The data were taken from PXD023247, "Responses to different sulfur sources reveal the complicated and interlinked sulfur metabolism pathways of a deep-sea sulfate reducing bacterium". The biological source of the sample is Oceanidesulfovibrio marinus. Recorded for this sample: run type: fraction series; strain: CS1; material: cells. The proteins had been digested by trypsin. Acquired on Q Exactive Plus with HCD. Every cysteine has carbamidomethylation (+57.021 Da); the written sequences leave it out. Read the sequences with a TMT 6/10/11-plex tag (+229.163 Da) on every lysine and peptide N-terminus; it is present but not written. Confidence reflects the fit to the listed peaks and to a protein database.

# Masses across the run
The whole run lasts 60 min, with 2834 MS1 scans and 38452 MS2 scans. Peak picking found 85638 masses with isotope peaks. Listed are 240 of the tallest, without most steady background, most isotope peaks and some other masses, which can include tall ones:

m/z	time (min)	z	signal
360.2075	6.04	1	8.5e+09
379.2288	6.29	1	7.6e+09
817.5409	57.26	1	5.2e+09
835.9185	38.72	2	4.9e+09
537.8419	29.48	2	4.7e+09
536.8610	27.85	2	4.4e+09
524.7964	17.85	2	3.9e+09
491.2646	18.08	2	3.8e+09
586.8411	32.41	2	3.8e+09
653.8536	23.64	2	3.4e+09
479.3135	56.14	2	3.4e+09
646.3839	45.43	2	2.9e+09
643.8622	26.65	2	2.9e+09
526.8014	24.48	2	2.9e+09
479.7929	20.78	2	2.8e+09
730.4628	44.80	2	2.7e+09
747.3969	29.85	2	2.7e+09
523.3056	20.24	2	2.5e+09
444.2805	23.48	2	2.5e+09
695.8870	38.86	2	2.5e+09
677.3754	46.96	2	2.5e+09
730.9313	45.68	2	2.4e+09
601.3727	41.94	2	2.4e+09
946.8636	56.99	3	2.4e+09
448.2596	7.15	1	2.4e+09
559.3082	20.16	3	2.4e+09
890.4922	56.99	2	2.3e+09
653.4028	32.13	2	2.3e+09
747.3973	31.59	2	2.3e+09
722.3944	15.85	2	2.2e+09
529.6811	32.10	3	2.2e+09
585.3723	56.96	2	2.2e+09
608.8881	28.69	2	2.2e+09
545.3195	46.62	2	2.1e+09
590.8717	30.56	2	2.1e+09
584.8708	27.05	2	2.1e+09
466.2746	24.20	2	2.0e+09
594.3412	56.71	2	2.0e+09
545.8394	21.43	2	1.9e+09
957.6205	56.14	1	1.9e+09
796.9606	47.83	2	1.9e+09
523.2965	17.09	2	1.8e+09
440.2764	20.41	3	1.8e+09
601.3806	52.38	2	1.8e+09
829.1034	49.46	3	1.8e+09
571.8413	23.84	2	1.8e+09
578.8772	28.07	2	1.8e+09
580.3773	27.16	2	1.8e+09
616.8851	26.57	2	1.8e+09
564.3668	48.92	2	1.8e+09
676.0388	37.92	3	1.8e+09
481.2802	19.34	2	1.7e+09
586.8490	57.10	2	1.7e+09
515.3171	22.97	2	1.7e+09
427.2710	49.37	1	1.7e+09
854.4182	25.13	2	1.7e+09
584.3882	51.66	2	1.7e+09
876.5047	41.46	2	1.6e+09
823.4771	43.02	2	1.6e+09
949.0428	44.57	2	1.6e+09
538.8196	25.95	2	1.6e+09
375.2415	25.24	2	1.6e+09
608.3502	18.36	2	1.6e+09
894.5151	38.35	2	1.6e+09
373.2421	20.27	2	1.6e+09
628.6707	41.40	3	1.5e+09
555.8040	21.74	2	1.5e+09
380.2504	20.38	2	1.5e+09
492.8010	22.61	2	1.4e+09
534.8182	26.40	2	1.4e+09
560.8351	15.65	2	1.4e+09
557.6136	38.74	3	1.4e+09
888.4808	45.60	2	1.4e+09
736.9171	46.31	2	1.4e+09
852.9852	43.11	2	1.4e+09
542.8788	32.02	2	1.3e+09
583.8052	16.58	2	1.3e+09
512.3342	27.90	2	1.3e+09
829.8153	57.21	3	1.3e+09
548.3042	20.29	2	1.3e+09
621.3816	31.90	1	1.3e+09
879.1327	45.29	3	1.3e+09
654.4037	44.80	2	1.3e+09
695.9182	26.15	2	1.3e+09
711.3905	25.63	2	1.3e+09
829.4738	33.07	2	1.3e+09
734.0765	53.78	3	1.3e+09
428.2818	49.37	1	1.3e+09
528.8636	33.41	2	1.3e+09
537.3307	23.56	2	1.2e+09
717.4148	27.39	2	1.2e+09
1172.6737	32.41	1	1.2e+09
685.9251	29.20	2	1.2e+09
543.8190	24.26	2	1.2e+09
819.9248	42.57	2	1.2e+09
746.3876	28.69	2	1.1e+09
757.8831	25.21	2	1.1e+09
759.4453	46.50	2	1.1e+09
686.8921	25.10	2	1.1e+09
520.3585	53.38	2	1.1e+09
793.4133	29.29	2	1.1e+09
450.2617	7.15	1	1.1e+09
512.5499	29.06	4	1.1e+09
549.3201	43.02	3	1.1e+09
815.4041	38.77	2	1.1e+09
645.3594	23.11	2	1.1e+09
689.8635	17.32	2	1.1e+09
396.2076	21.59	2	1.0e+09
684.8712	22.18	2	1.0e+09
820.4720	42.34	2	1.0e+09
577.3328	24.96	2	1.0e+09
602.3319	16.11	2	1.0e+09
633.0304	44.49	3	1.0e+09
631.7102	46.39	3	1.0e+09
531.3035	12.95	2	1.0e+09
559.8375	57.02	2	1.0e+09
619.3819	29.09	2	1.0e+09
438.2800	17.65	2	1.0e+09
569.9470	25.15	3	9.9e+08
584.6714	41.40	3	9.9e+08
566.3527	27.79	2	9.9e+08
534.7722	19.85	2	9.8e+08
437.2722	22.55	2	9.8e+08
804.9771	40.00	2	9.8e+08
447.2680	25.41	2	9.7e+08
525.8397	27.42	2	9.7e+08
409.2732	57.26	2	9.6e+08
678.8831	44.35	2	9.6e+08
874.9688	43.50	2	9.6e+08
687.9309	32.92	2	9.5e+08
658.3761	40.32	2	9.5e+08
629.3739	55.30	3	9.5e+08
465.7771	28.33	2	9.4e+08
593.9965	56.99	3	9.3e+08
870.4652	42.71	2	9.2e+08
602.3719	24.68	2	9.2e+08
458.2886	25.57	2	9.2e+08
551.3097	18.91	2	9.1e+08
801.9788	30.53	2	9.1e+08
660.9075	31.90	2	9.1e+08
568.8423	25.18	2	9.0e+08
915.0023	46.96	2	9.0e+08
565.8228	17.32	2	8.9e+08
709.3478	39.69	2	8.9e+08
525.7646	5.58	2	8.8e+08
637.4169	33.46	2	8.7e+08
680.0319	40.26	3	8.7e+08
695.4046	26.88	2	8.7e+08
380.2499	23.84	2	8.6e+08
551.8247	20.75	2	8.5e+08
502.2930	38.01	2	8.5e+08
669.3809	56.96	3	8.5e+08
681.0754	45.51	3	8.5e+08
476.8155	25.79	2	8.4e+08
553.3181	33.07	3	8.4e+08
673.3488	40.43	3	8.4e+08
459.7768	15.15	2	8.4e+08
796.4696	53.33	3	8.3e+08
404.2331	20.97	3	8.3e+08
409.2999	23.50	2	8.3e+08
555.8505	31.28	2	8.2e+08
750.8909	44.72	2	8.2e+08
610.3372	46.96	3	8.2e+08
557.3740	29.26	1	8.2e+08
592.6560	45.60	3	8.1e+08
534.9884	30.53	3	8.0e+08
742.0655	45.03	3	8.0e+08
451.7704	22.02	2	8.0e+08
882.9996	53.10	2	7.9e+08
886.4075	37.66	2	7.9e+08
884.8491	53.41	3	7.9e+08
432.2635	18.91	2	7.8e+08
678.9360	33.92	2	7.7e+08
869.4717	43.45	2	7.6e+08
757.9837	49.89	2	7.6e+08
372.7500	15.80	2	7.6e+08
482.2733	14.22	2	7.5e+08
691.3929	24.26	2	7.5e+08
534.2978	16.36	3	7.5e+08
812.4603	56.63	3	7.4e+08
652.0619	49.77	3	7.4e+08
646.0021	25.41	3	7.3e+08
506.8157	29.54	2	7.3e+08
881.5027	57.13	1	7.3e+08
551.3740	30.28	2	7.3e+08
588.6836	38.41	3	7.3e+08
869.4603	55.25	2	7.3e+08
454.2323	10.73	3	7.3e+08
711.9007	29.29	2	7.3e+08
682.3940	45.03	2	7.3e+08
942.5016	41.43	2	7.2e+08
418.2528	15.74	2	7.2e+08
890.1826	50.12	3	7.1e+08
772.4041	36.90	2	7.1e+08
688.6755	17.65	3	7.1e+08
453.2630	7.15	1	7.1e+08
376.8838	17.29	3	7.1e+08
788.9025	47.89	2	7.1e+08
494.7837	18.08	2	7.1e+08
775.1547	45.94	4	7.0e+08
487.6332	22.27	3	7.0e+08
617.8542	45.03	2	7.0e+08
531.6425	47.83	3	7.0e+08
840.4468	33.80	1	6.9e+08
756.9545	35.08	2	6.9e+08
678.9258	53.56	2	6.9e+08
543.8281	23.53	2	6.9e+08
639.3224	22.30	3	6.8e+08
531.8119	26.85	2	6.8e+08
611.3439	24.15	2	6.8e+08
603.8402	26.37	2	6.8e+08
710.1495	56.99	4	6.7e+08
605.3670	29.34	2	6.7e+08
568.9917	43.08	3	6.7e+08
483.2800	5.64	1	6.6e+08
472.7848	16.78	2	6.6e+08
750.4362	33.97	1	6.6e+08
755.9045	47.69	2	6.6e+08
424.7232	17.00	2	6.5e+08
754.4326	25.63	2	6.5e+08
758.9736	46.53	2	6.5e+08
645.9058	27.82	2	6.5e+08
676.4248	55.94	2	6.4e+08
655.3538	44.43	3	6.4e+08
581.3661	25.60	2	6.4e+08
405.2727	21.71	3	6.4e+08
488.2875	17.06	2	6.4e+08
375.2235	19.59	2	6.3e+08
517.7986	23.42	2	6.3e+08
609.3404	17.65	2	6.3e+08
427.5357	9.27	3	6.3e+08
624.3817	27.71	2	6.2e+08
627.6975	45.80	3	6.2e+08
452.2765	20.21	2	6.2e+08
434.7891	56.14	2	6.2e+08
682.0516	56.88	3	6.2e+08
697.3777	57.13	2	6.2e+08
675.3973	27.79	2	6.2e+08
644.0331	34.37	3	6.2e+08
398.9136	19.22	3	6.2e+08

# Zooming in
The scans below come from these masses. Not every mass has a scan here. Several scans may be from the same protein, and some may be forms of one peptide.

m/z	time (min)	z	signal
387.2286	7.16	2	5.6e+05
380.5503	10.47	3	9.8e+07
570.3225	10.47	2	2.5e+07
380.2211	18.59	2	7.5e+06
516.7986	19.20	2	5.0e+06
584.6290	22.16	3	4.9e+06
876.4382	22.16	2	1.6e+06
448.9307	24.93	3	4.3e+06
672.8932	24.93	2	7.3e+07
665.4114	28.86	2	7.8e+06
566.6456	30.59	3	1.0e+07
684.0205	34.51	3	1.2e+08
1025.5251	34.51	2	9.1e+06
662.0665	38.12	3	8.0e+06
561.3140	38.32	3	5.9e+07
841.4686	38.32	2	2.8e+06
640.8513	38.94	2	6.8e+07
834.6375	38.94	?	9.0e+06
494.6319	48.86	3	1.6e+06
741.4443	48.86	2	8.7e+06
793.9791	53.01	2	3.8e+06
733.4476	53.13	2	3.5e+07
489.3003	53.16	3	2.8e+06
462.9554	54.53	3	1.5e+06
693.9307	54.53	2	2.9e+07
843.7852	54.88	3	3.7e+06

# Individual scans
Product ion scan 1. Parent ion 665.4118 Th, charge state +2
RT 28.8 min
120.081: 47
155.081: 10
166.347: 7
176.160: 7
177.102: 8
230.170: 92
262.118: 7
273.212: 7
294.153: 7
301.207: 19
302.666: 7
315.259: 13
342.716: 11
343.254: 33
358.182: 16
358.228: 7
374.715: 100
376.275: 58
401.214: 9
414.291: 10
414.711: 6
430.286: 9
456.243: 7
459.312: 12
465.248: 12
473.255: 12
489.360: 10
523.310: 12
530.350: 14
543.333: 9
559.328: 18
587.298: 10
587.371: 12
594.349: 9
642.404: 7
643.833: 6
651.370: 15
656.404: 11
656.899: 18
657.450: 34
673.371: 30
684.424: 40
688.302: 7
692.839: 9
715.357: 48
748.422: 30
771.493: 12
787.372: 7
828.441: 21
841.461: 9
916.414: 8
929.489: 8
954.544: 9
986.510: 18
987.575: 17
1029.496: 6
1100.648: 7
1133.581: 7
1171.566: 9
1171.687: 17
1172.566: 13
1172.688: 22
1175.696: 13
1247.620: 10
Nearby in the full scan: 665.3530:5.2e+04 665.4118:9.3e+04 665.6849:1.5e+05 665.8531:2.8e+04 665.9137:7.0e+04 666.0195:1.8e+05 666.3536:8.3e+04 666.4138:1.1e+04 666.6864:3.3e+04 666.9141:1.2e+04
First choice: LSENPALK
Confidence: firm, 99%
Source protein: Putative glutamine transport system permease protein GlnP (DQK91_19225, A0A6P1ZBD2)
What each peak is: whole tag at 230.170; a1 at 315.259; b1 at 343.254; y1 at 376.275; b2 at 430.286; y2 at 489.360; b3 at 559.328; p-H2O++ at 656.404; p-NH3++ at 656.899; y4 at 657.450; b4 at 673.371; y5 at 771.493; b6 at 841.461; b7 at 954.544; y7 at 987.575

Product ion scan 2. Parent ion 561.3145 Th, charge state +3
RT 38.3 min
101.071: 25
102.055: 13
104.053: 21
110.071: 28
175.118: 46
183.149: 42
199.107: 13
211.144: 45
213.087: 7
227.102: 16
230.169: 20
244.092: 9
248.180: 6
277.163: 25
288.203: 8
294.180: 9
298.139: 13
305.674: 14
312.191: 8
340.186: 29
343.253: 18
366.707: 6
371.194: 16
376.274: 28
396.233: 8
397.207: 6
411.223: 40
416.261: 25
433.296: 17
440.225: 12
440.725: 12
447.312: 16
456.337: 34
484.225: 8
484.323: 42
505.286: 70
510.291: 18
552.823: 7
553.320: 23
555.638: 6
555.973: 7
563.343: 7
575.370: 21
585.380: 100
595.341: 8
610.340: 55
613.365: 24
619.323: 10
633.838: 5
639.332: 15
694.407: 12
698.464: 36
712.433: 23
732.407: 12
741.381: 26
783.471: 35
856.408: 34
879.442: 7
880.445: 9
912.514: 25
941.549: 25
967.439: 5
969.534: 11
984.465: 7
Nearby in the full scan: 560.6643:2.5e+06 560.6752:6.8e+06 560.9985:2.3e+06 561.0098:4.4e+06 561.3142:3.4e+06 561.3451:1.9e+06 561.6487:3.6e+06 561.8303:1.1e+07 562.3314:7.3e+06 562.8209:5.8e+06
First choice: LIELQDMGHQIR
Confidence: firm, 99%
Source protein: Glycosyltransferase family 2 protein (E8L03_13030, A0ABX6NI17)
What each peak is: imm Q at 101.071; imm E at 102.055; imm M at 104.053; imm H at 110.071; y1 at 175.118; whole tag at 230.169; internal QD at 244.092; y4++ at 277.163; y2 at 288.203; y5++ at 305.674; b1 at 343.253; y6++ at 371.194; y3 at 416.261; b2 at 456.337; y8-NH3++ at 484.225; y4 at 553.320; p-NH3+++ at 555.638; p-NH3+++ isotope at 555.973; b3 at 585.380; y5 at 610.340; b9++ at 633.838; b4 at 698.464; y6 at 741.381; y7 at 856.408; b6 at 941.549; y8-NH3 at 967.439; y8 at 984.465

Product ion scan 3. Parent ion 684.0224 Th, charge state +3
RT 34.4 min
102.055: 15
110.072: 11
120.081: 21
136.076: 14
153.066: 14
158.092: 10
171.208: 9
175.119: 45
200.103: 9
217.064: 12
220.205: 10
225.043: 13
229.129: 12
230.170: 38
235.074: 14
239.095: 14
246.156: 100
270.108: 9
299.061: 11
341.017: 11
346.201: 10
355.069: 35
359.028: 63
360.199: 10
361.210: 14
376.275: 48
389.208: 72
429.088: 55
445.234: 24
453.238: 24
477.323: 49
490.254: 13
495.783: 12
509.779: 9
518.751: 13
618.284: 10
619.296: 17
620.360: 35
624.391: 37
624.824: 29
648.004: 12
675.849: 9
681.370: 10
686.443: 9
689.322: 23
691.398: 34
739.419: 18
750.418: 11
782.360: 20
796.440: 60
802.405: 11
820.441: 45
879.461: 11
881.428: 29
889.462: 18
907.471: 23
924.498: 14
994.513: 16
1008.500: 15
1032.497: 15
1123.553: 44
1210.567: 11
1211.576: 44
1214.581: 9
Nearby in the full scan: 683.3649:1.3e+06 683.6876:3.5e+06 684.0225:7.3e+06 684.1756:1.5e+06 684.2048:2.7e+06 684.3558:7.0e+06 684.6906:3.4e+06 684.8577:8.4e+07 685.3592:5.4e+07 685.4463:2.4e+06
First choice: RFEDQITELAEEQGR
Confidence: good, 90%
Runners-up: GVSFAESM[+15.9949]AQGDFTK picked at isotope +1 - speculative, 5%
Source protein: Thiamine pyrophosphate-dependent dehydrogenase E1 component subunit alpha (E8L03_18790, A0ABX6NJI5)
What each peak is (top candidate): imm E at 102.055; imm F at 120.081; y1-NH3 at 158.092; y1 at 175.119; whole tag at 230.170; y3 at 360.199; b4++ at 389.208; b5++ at 453.238; b6++ at 509.779; y5 at 618.284; b8++ at 624.824; b9++ at 681.370; y6 at 689.322; y7 at 802.405; y9 at 1032.497
Likely co-fragmented peptide: MEEYVLEAR (2+, m/z 684.86): y2 at 246.156; b2 at 490.254; b3 at 619.296; y6 at 750.418; b4 at 782.360; y7 at 879.461; b5 at 881.428; b6 at 994.513; y8 at 1008.500; b7 at 1123.553

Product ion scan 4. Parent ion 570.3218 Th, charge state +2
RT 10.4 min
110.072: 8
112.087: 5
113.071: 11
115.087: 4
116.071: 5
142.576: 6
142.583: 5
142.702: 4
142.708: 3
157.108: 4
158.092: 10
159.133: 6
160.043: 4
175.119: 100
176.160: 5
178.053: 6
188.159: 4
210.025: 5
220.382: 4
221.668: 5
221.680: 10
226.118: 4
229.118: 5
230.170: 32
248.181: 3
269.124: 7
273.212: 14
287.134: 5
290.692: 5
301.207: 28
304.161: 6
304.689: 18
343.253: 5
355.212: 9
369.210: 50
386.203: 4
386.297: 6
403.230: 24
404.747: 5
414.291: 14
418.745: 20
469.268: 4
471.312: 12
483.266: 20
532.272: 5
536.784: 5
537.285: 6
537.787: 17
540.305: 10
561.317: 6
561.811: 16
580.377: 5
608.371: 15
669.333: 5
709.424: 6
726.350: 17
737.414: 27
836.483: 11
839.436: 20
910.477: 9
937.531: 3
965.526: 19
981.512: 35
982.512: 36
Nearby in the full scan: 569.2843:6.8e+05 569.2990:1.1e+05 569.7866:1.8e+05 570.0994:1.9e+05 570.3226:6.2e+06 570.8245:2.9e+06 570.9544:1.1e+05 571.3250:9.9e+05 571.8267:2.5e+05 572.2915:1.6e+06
First choice: ALGHEVER
Confidence: firm, 99%
Source protein: Flavodoxin family protein (E8L03_04890, A0ABX6NCJ3)
What each peak is: imm H at 110.072; imm R-NH3 at 112.087; y1-H2O at 157.108; y1-NH3 at 158.092; y1 at 175.119; internal EV at 229.118; whole tag at 230.170; a1 at 273.212; y2-NH3 at 287.134; b1 at 301.207; y2 at 304.161; b4++ at 304.689; b5++ at 369.210; y3-NH3 at 386.203; a2 at 386.297; y3 at 403.230; b2 at 414.291; b6++ at 418.745; b3 at 471.312; b7++ at 483.266; y4 at 532.272; p-H2O++ at 561.317; p-NH3++ at 561.811; a4 at 580.377; b4 at 608.371; y5 at 669.333; a5 at 709.424; y6 at 726.350; b5 at 737.414; b6 at 836.483; y7 at 839.436; a7 at 937.531; b7 at 965.526

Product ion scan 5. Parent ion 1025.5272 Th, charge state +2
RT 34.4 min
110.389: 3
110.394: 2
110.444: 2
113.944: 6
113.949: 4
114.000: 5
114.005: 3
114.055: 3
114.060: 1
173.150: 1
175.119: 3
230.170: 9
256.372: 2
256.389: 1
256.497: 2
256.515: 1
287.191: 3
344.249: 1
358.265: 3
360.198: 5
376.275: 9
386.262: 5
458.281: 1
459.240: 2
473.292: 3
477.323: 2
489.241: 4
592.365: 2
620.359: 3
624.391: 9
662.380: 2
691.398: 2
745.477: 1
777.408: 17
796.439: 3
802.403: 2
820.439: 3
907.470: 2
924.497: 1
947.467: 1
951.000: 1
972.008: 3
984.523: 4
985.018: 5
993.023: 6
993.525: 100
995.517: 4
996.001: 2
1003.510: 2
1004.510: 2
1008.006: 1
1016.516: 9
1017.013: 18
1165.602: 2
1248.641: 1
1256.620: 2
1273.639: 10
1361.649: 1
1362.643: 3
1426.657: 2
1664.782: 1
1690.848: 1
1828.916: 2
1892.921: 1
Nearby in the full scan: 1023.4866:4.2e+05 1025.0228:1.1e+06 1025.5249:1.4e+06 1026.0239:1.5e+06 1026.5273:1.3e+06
First choice: GVSFAESM[+15.9949]AQGDFTK picked at isotope +1
Confidence: good, 90%
Source protein: HAMP domain-containing protein (E8L03_10470, A0ABX6NFI5)
What each peak is: whole tag at 230.170; b1 at 287.191; a2 at 358.265; y1 at 376.275; b2 at 386.262; b3 at 473.292; y2 at 477.323; a4 at 592.365; b4 at 620.359; y3 at 624.391; b5 at 691.398; y5 at 796.439; b6 at 820.439; b7 at 907.470; y6 at 924.497; p-CH4SO++ at 993.023; p-CH4SO++ isotope at 993.525; y9-CH4SO at 1165.602; b12-CH4SO at 1361.649; b12-CH4SO isotope at 1362.643
Likely co-fragmented peptide: RFEDQITELAEEQGR (2+, m/z 1025.52): y1 at 175.119; y3 at 360.198; y4 at 489.241; b3 at 662.380; b4 at 777.408; y7 at 802.403; b8 at 1248.641; y11 at 1273.639; y14 at 1664.782; b12 at 1690.848

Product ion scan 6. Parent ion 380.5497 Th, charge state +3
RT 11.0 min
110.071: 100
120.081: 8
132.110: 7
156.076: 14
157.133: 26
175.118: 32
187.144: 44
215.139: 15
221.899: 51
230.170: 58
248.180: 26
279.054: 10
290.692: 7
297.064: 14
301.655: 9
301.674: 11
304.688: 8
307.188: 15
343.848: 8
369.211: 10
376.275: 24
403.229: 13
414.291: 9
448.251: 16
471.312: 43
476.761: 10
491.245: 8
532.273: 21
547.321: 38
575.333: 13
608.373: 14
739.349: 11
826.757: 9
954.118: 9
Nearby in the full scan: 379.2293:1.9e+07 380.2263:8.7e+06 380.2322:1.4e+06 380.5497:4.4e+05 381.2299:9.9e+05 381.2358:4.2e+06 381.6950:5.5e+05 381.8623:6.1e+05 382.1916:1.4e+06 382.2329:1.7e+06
Same neutral mass as scan 4, in a different charge state. Recurring here: scan 4's b2, b3, b4, b4++, b5++, y1, y3 and y4.
First choice: ALGHEVER
Confidence: good, 95%
Source protein: Flavodoxin family protein (E8L03_04890, A0ABX6NCJ3)
What each peak is: imm H at 110.071; y1 at 175.118; whole tag at 230.170; b4++ at 304.688; b5++ at 369.211; y3 at 403.229; b2 at 414.291; b3 at 471.312; y4 at 532.273; b4 at 608.373

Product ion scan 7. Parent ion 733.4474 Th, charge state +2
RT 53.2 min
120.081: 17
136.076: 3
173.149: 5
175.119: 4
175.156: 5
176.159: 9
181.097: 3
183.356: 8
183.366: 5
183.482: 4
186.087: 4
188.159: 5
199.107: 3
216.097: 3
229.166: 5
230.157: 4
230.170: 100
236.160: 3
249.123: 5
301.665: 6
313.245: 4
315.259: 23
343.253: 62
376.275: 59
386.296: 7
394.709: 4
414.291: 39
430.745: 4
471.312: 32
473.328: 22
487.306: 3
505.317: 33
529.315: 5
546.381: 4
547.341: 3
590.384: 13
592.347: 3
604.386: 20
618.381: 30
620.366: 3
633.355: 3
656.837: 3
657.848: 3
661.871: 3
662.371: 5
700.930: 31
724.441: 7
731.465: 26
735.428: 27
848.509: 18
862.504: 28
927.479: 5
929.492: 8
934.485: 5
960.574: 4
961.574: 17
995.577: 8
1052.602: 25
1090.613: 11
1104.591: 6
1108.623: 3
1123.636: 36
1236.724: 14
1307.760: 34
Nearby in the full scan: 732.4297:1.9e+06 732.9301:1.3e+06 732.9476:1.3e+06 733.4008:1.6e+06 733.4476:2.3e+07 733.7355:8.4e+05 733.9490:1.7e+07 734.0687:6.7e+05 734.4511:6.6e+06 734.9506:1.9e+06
First choice: LAGFLMVEK
Confidence: firm, 99%
Source protein: Flavodoxin family protein (E8L03_04890, A0ABX6NCJ3)
What each peak is: imm F at 120.081; whole tag at 230.170; a1 at 315.259; b1 at 343.253; y1 at 376.275; a2 at 386.296; b2 at 414.291; b3 at 471.312; y2-H2O at 487.306; y2 at 505.317; a4 at 590.384; y3 at 604.386; b4 at 618.381; p-H2O++ at 724.441; b5 at 731.465; y4 at 735.428; y5 at 848.509; b6 at 862.504; b7 at 961.574; y6 at 995.577; y7 at 1052.602; b8 at 1090.613; y8 at 1123.636

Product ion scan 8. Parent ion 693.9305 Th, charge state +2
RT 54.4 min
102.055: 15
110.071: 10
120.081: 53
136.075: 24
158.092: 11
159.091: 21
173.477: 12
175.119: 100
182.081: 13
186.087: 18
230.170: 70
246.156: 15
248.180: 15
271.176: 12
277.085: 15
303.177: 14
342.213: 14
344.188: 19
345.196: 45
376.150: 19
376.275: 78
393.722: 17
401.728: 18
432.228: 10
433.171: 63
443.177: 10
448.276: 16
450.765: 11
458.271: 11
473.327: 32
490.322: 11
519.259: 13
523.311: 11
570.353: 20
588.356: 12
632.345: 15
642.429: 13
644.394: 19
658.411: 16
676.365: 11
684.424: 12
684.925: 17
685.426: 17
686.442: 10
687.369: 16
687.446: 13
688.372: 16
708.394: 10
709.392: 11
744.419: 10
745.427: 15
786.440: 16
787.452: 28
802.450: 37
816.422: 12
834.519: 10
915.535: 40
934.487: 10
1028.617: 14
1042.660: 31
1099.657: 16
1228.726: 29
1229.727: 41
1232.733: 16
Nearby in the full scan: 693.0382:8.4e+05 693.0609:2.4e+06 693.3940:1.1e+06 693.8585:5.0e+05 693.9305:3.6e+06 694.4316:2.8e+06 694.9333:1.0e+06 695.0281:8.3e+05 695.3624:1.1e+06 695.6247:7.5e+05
First choice: DSSLLGLIAIR
Confidence: firm, 99%
Source protein: Putative glutamine transport system permease protein GlnP (DQK91_19225, A0A6P1ZBD2)
What each peak is: y1-NH3 at 158.092; y1 at 175.119; whole tag at 230.170; y2-NH3 at 271.176; y3-NH3 at 342.213; b1 at 345.196; b2 at 432.228; b3 at 519.259; b4 at 632.345; y6 at 642.429; p-H2O++ at 684.925; p-H2O++ isotope at 685.426; b5 at 745.427; b6 at 802.450; b7 at 915.535; b8 at 1028.617; y10 at 1042.660; b9 at 1099.657

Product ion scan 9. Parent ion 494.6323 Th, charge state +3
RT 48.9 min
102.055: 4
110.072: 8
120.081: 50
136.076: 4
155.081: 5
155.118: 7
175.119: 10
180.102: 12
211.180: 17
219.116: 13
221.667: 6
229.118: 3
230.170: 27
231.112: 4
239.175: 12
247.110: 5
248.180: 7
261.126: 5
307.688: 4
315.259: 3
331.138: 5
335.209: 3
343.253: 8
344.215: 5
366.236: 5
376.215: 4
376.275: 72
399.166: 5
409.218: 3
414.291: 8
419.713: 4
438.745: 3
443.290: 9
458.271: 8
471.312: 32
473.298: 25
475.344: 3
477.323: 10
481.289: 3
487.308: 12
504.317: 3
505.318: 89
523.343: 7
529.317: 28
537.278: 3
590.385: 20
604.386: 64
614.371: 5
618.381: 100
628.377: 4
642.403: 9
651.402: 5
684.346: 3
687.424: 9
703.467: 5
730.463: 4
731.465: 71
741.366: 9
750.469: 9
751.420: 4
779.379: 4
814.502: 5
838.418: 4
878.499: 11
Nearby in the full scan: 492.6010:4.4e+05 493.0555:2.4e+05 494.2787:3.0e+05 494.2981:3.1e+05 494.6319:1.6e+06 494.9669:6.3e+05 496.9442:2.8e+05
Against scan 7, this peptide measures about 15.99 Da heavier. Shared peaks include scan 7's b1, b2, b3, b4, b5, y1, y2 and y3. Shifted by that mass: scan 7's b6 to 878.499, y4 to 751.420.
First choice: LAGFLM[+15.9949]VEK
Confidence: firm, 99%
Source protein: Flavodoxin family protein (E8L03_04890, A0ABX6NCJ3)
What each peak is: imm E at 102.055; imm F at 120.081; internal M[+15.9949]V-CO at 219.116; internal VE at 229.118; whole tag at 230.170; internal M[+15.9949]V at 247.110; internal LM[+15.9949] at 261.126; a1 at 315.259; b1 at 343.253; y4-CH4SO++ at 344.215; y4++ at 376.215; y1 at 376.275; b2 at 414.291; b3 at 471.312; p-CH4SO+++ at 473.298; y2-H2O at 487.308; y2 at 505.318; a4 at 590.385; y3 at 604.386; b4 at 618.381; y4-CH4SO at 687.424; a5 at 703.467; b5 at 731.465; y4 at 751.420; b6-CH4SO at 814.502; b6 at 878.499

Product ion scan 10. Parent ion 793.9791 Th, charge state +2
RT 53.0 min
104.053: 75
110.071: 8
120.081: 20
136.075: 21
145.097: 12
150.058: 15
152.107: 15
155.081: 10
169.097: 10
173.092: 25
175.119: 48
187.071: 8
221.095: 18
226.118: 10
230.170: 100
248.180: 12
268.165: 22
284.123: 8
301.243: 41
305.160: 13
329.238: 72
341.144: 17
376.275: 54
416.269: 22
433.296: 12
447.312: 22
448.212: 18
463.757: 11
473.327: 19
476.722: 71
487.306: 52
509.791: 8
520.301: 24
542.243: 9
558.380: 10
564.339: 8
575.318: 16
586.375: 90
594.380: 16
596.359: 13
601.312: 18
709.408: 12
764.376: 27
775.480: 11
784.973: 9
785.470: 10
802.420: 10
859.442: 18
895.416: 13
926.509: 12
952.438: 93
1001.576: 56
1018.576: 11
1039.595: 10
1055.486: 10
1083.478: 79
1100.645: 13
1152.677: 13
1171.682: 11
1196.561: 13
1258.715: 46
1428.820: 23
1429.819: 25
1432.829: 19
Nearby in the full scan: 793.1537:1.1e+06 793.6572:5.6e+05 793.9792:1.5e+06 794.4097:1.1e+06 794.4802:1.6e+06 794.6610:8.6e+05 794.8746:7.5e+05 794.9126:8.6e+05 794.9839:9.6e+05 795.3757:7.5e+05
First choice: VSAVPENLLIFR
Confidence: firm, 99%
Source protein: Dihydroxy-acid dehydratase (E8L03_00175, A0ABX6NA07)
What each peak is: imm F at 120.081; y1 at 175.119; whole tag at 230.170; internal AVP at 268.165; a1 at 301.243; y2-NH3 at 305.160; b1 at 329.238; internal PEN at 341.144; b2 at 416.269; b3 at 487.306; a4 at 558.380; b4 at 586.375; y6 at 775.480; p-H2O++ at 784.973; p-H2O++ isotope at 785.470; b7 at 926.509; y8 at 1001.576; b8 at 1039.595; y9 at 1100.645; b9 at 1152.677; y10 at 1171.682; y11 at 1258.715

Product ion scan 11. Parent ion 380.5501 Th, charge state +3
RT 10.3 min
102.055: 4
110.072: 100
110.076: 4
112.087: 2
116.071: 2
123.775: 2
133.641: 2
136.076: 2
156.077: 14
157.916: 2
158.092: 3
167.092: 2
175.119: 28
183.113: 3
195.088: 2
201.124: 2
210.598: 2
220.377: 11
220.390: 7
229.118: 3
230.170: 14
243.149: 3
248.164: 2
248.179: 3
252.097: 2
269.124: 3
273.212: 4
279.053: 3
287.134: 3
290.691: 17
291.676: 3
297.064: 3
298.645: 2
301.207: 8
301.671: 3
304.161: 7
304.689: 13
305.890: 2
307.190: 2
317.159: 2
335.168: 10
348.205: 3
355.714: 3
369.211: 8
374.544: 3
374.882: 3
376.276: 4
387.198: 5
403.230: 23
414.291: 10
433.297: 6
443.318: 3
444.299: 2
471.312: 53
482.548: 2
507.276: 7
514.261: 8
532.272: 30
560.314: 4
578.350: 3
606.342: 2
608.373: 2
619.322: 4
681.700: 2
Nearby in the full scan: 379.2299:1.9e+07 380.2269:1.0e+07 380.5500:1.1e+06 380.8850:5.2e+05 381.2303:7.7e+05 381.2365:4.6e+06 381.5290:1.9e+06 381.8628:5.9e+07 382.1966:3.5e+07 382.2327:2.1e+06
The same neutral mass as scan 4, at another charge and at about the same time. The peaks in common include that scan's b3, b4, b4++, b5++, y1, y2, y3 and y4.
First choice: ALGHEVER
Confidence: firm, 99%
Source protein: Flavodoxin family protein (E8L03_04890, A0ABX6NCJ3)
What each peak is: imm E at 102.055; imm H at 110.072; imm R-NH3 at 112.087; y1-NH3 at 158.092; internal GH-CO at 167.092; y1 at 175.119; internal GH at 195.088; internal EV-CO at 201.124; internal EV at 229.118; whole tag at 230.170; a1 at 273.212; y2-NH3 at 287.134; b1 at 301.207; y2 at 304.161; b4++ at 304.689; y5++ at 335.168; b5++ at 369.211; p-H2O+++ at 374.544; p-H2O+++ isotope at 374.882; y3 at 403.230; b2 at 414.291; a3 at 443.318; b3 at 471.312; y4-H2O at 514.261; y4 at 532.272; b4 at 608.373

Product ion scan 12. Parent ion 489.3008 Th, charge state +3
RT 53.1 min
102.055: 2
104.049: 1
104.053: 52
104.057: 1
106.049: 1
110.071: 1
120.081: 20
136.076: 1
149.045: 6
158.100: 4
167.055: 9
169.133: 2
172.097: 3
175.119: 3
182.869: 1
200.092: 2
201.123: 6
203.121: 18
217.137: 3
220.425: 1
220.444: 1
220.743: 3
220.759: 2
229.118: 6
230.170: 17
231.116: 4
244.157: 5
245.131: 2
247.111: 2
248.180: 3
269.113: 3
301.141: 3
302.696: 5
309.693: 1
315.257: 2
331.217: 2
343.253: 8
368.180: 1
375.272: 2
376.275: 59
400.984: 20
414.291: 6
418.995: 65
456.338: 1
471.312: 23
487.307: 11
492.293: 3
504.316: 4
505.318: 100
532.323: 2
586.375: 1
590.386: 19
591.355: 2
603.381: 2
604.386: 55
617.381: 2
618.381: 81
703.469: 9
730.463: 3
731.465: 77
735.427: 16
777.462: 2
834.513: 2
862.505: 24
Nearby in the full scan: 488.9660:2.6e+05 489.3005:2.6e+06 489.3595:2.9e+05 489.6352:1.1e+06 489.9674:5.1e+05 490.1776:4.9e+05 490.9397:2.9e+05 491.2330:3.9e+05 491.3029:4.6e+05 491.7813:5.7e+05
The same neutral mass as scan 7, at another charge and at about the same time. Recurring here: scan 7's b3, b4, b5, b6, y1, y2, y3 and y4.
First choice: LAGFLMVEK
Confidence: firm, 99%
Source protein: Flavodoxin family protein (E8L03_04890, A0ABX6NCJ3)
What each peak is: imm E at 102.055; imm M at 104.053; imm F at 120.081; internal VE-CO at 201.123; internal MV-CO at 203.121; internal LM-CO at 217.137; internal VE at 229.118; whole tag at 230.170; internal MV at 231.116; y2-H2O++ at 244.157; internal LM at 245.131; y3++ at 302.696; a1 at 315.257; b1 at 343.253; y1 at 376.275; b2 at 414.291; b3 at 471.312; y2-H2O at 487.307; y2 at 505.318; y3-H2O at 586.375; a4 at 590.386; y3 at 604.386; b4 at 618.381; a5 at 703.469; b5 at 731.465; y4 at 735.427; a6 at 834.513; b6 at 862.505

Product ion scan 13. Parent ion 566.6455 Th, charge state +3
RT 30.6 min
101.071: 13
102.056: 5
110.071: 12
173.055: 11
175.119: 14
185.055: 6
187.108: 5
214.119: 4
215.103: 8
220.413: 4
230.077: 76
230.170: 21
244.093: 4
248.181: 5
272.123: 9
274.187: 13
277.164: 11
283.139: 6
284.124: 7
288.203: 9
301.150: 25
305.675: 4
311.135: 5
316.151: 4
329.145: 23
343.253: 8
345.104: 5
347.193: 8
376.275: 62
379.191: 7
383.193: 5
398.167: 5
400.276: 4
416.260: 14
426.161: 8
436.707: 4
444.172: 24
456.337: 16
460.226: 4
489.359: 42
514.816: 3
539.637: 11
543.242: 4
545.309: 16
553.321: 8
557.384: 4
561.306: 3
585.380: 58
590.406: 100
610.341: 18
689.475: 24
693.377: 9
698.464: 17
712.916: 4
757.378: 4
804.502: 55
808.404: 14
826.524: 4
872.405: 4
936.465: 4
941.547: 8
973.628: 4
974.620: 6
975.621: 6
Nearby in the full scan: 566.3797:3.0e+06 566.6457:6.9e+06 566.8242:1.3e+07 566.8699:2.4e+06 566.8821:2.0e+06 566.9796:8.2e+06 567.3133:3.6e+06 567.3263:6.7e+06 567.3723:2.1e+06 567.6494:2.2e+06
Against scan 2, this peptide measures about 15.99 Da heavier. Shared peaks include that scan's b6, y1, y2, y3, y4, y4++, y5 and y5++. Shifted by that mass, divided by the ion's charge: scan 2's y6 to 757.378, y6++ to 379.191, y7 to 872.405.
First choice: LIELQDM[+15.9949]GHQIR
Confidence: firm, 99%
Source protein: Glycosyltransferase family 2 protein (E8L03_13030, A0ABX6NI17)
What each peak is: imm Q at 101.071; imm E at 102.056; imm H at 110.071; y1 at 175.119; whole tag at 230.170; y4++ at 277.164; y2 at 288.203; y5++ at 305.675; b1 at 343.253; y6-CH4SO++ at 347.193; y6++ at 379.191; y3 at 416.260; y7++ at 436.707; b2 at 456.337; p-CH4SO+++ at 545.309; y4 at 553.321; a3 at 557.384; b3 at 585.380; y5 at 610.341; y6-CH4SO at 693.377; b4 at 698.464; y6 at 757.378; y7-CH4SO at 808.404; b5 at 826.524; y7 at 872.405; y8-CH4SO at 936.465; b6 at 941.547

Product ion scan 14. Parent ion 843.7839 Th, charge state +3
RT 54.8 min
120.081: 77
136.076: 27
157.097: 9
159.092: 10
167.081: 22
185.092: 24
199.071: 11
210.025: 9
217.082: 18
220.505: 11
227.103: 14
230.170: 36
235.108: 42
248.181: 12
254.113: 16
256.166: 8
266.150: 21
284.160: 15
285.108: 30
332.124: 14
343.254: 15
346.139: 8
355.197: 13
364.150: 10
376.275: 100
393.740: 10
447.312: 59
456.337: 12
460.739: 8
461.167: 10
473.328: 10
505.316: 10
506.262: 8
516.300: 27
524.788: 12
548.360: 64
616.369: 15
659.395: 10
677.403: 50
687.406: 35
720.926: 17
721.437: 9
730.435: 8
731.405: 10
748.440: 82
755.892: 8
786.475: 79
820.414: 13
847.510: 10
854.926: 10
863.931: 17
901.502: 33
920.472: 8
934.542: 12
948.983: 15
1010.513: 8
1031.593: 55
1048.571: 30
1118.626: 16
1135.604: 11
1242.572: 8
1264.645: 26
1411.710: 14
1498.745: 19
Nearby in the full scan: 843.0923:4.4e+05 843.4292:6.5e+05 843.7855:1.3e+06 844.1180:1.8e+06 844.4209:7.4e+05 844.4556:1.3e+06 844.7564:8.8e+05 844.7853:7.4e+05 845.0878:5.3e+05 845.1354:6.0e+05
First choice: ILCAVDFSEFSPSVAETAK
Confidence: firm, 99%
Source protein: Universal stress protein (DQK91_14600, A0A6P1ZEU8)
What each peak is: imm F at 120.081; internal SP-CO at 157.097; internal SP-H2O at 167.081; internal SP at 185.092; internal SE-H2O at 199.071; internal SE at 217.082; whole tag at 230.170; internal FS at 235.108; internal PSV-H2O at 266.150; internal PSV at 284.160; b1 at 343.254; internal FSE-H2O at 346.139; internal PSVA at 355.197; internal FSE at 364.150; y1 at 376.275; y2 at 447.312; b2 at 456.337; y8++ at 516.300; y3 at 548.360; b3 at 616.369; y4-H2O at 659.395; y4 at 677.403; b4 at 687.406; y5-H2O at 730.435; y5 at 748.440; b5 at 786.475; y6 at 847.510; b6 at 901.502; y7 at 934.542; y16-NH3++ at 948.983; y8 at 1031.593; b7 at 1048.571; y9 at 1118.626; b8 at 1135.604; b9 at 1264.645; b10 at 1411.710; b11 at 1498.745

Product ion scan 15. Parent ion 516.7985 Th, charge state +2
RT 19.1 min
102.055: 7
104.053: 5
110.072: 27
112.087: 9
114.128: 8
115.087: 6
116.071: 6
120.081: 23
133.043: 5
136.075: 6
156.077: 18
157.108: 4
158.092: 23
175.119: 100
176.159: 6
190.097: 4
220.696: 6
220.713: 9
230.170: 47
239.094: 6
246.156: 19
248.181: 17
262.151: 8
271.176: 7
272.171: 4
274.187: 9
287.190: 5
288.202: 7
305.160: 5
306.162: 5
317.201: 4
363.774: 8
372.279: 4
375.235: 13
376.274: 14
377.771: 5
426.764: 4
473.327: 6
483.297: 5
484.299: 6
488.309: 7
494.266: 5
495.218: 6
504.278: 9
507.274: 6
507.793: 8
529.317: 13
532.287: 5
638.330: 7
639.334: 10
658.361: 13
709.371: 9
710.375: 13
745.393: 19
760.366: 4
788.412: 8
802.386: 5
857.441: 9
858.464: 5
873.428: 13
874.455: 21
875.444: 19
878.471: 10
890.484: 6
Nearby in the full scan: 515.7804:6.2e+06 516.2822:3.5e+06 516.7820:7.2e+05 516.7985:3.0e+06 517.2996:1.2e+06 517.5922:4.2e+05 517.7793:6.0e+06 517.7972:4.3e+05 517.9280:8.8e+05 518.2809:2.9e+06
First choice: GIEESIR
Confidence: good, 95%
Source protein: Dihydroxy-acid dehydratase (E8L03_00175, A0ABX6NA07)
What each peak is: imm E at 102.055; imm R-NH3 at 112.087; y1-H2O at 157.108; y1-NH3 at 158.092; y1 at 175.119; whole tag at 230.170; y2-NH3 at 271.176; b1 at 287.190; y2 at 288.202; a2 at 372.279; y3 at 375.235; y4 at 504.278; p-H2O++ at 507.793; b3 at 529.317; b4 at 658.361; b5 at 745.393

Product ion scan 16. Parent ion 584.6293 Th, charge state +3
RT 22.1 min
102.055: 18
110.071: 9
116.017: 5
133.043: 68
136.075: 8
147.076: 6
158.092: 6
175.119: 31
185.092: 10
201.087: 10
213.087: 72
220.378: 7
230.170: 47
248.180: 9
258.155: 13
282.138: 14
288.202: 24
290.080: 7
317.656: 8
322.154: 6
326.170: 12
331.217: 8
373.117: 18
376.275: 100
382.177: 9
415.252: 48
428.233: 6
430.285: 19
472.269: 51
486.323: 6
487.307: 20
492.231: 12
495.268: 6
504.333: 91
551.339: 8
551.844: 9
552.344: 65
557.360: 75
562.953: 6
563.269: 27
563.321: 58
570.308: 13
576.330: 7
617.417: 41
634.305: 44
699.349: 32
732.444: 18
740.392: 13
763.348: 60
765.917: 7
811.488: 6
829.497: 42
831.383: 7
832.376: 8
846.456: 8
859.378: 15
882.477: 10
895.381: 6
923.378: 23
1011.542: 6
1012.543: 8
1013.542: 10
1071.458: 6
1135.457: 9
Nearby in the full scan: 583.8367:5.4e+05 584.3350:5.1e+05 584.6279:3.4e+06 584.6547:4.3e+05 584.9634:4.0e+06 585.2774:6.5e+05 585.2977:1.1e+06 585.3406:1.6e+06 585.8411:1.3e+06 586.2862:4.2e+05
First choice: M[+15.9949]DAAECPDLQK
Confidence: firm, 99%
Source protein: ATP-binding protein (DQK91_04910, A0A6P1ZLJ9)
What each peak is: imm E at 102.055; imm C(cam) at 133.043; whole tag at 230.170; internal PDL at 326.170; internal CPD at 373.117; y1 at 376.275; y5++ at 415.252; b2-CH4SO at 428.233; y2-H2O at 486.323; y2-NH3 at 487.307; b2 at 492.231; y6++ at 495.268; y2 at 504.333; b3 at 563.269; b4-CH4SO at 570.308; y3 at 617.417; b4 at 634.305; b5-CH4SO at 699.349; y4 at 732.444; b5 at 763.348; y5-H2O at 811.488; y5 at 829.497; b6-CH4SO at 859.378; a6 at 895.381; b6 at 923.378; b8-CH4SO at 1071.458; b8 at 1135.457

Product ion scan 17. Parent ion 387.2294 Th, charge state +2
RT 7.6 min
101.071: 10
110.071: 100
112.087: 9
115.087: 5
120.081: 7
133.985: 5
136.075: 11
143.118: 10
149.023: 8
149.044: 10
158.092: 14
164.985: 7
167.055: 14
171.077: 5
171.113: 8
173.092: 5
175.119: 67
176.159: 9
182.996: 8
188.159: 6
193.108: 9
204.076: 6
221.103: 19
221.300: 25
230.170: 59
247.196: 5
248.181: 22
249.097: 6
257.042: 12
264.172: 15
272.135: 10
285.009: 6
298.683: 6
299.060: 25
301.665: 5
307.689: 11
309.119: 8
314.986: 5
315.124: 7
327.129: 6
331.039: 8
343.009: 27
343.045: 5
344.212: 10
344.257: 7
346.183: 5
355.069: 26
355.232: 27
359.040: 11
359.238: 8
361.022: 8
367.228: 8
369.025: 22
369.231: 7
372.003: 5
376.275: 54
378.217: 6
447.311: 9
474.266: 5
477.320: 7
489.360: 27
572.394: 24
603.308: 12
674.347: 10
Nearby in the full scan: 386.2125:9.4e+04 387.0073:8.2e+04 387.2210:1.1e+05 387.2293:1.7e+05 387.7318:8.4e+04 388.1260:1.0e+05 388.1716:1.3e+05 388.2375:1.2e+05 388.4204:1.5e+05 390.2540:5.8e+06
First choice: no peptide assigned

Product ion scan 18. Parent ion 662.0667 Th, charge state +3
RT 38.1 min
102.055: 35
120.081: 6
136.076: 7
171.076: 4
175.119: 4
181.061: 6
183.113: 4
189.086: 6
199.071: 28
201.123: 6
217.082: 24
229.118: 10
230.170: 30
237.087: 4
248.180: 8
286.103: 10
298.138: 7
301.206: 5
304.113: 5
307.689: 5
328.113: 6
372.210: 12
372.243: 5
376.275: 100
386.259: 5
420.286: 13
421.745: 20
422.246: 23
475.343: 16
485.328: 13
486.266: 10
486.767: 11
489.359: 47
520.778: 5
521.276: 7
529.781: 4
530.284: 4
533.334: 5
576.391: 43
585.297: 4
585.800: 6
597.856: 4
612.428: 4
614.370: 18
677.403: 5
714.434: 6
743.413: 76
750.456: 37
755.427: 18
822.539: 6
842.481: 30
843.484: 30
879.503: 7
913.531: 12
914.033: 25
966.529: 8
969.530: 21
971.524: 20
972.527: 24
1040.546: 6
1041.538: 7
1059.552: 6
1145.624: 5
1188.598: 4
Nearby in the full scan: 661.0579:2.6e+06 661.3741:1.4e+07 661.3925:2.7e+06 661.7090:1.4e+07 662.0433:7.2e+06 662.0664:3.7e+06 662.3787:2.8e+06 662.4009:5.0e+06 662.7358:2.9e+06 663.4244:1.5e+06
First choice: GVLLARPEELSDVK
Confidence: firm, 99%
Source protein: DNA repair protein RadC (radC, A0A6P1ZHC8)
What each peak is: imm E at 102.055; whole tag at 230.170; y1 at 376.275; b2 at 386.259; b6++ at 420.286; y2 at 475.343; b8++ at 533.334; b9++ at 597.856; b4 at 612.428; y4 at 677.403; b12++ at 755.427; b6-NH3 at 822.539; y8 at 1145.624

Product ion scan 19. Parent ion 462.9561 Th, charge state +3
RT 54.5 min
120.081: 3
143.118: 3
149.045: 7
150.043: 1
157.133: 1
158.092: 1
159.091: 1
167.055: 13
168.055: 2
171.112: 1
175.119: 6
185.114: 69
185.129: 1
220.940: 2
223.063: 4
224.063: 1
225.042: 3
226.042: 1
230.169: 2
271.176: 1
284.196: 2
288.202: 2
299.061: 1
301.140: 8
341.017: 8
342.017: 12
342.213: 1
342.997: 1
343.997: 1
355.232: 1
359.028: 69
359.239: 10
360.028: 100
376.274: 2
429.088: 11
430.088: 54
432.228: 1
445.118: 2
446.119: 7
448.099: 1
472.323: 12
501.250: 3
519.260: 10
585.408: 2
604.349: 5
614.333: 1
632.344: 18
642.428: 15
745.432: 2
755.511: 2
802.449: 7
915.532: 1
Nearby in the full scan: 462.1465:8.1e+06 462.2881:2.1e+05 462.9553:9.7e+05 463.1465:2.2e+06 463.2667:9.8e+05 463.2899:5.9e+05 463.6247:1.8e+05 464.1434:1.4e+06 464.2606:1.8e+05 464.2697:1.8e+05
The same neutral mass as scan 8, in a different charge state and at about the same time. Recurring here: that scan's b2, b3, b4, b5, b6, b7, y1 and y6.
First choice: DSSLLGLIAIR
Confidence: firm, 99%
Source protein: Putative glutamine transport system permease protein GlnP (DQK91_19225, A0A6P1ZBD2)
What each peak is: y1-NH3 at 158.092; y1 at 175.119; whole tag at 230.169; y2-NH3 at 271.176; y2 at 288.202; y3-NH3 at 342.213; y3 at 359.239; b2 at 432.228; y4 at 472.323; b3-H2O at 501.250; b3 at 519.260; y5 at 585.408; a4 at 604.349; b4-H2O at 614.333; b4 at 632.344; y6 at 642.428; b5 at 745.432; y7 at 755.511; b6 at 802.449; b7 at 915.532

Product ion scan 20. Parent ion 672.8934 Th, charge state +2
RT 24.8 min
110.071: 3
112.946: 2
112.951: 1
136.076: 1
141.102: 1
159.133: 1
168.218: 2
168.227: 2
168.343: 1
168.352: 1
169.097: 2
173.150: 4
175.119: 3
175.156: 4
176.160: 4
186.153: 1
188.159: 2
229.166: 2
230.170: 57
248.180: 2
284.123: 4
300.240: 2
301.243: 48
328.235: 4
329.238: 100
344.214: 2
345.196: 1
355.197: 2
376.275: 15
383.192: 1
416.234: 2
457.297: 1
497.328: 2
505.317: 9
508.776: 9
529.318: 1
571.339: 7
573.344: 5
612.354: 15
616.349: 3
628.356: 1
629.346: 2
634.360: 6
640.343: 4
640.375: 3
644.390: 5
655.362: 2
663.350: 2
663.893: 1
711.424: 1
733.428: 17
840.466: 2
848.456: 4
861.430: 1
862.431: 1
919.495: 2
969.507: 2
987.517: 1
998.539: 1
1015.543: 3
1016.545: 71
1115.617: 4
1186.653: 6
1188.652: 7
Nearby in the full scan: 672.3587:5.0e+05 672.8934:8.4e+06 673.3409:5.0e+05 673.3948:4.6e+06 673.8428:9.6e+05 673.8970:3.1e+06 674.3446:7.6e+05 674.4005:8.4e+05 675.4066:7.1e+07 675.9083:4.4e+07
First choice: VPADVEEK
Confidence: firm, 99%
Source protein: Flavodoxin family protein (E8L03_04890, A0ABX6NCJ3)
What each peak is: internal PA-CO at 141.102; internal PA at 169.097; whole tag at 230.170; internal PAD at 284.123; a1 at 301.243; b1 at 329.238; y1 at 376.275; internal PADV at 383.192; b3 at 497.328; y2 at 505.317; y7++ at 508.776; b4 at 612.354; y3-H2O at 616.349; y3 at 634.360; p-H2O++ at 663.893; b5 at 711.424; y4 at 733.428; b6 at 840.466; y5 at 848.456; y6 at 919.495; b7 at 969.507; y7-H2O at 998.539; y7 at 1016.545

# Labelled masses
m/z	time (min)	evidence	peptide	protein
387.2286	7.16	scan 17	unknown	-
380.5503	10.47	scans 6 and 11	ALGHEVER	Flavodoxin family protein (A0ABX6NCJ3)
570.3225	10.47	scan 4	ALGHEVER	Flavodoxin family protein (A0ABX6NCJ3)
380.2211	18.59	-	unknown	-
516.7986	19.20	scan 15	GIEESIR	Dihydroxy-acid dehydratase (A0ABX6NA07)
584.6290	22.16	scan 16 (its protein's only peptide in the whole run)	M[+15.9949]DAAECPDLQK	ATP-binding protein (A0A6P1ZLJ9) (rests on one peptide)
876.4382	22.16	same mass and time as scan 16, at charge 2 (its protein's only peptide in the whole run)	M[+15.9949]DAAECPDLQK	ATP-binding protein (A0A6P1ZLJ9) (rests on one peptide)
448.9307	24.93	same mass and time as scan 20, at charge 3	VPADVEEK	Flavodoxin family protein (A0ABX6NCJ3)
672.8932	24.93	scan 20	VPADVEEK	Flavodoxin family protein (A0ABX6NCJ3)
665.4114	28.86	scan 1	LSENPALK	Putative glutamine transport system permease protein GlnP (A0A6P1ZBD2)
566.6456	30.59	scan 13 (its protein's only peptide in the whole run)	LIELQDM[+15.9949]GHQIR	Glycosyltransferase family 2 protein (A0ABX6NI17) (rests on one peptide)
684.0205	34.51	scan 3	RFEDQITELAEEQGR	Thiamine pyrophosphate-dependent dehydrogenase E1 component subunit alpha (A0ABX6NJI5)
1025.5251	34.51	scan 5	GVSFAESM[+15.9949]AQGDFTK picked at isotope +1	HAMP domain-containing protein (A0ABX6NFI5)
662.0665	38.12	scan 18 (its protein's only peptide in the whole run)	GVLLARPEELSDVK	radC (rests on one peptide)
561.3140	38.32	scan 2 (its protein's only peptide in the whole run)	LIELQDMGHQIR	Glycosyltransferase family 2 protein (A0ABX6NI17) (rests on one peptide)
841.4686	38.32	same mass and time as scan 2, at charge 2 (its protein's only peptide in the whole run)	LIELQDMGHQIR	Glycosyltransferase family 2 protein (A0ABX6NI17) (rests on one peptide)
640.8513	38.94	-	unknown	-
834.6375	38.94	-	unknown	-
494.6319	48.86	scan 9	LAGFLM[+15.9949]VEK	Flavodoxin family protein (A0ABX6NCJ3)
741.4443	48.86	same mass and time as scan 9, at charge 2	LAGFLM[+15.9949]VEK	Flavodoxin family protein (A0ABX6NCJ3)
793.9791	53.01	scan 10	VSAVPENLLIFR	Dihydroxy-acid dehydratase (A0ABX6NA07)
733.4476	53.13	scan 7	LAGFLMVEK	Flavodoxin family protein (A0ABX6NCJ3)
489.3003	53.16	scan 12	LAGFLMVEK	Flavodoxin family protein (A0ABX6NCJ3)
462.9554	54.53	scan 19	DSSLLGLIAIR	Putative glutamine transport system permease protein GlnP (A0A6P1ZBD2)
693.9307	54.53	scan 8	DSSLLGLIAIR	Putative glutamine transport system permease protein GlnP (A0A6P1ZBD2)
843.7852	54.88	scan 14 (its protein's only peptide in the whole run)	ILCAVDFSEFSPSVAETAK	Universal stress protein (A0A6P1ZEU8) (rests on one peptide)

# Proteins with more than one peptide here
- Scans 1, 8 and 19: 2 peptides of Putative glutamine transport system permease protein GlnP (DQK91_19225, A0A6P1ZBD2). These scans cover residues 156-163 and 279-289 of its 336 residues.
- Scans 4, 6, 7, 9, 11, 12 and 20: 3 peptides of Flavodoxin family protein (E8L03_04890, A0ABX6NCJ3). These scans cover residues 29-36, 148-156 and 171-178 of its 188 residues.
- Scans 10 and 15: 2 peptides of Dihydroxy-acid dehydratase (E8L03_00175, A0ABX6NA07). These scans cover residues 60-66 and 396-407 of its 565 residues.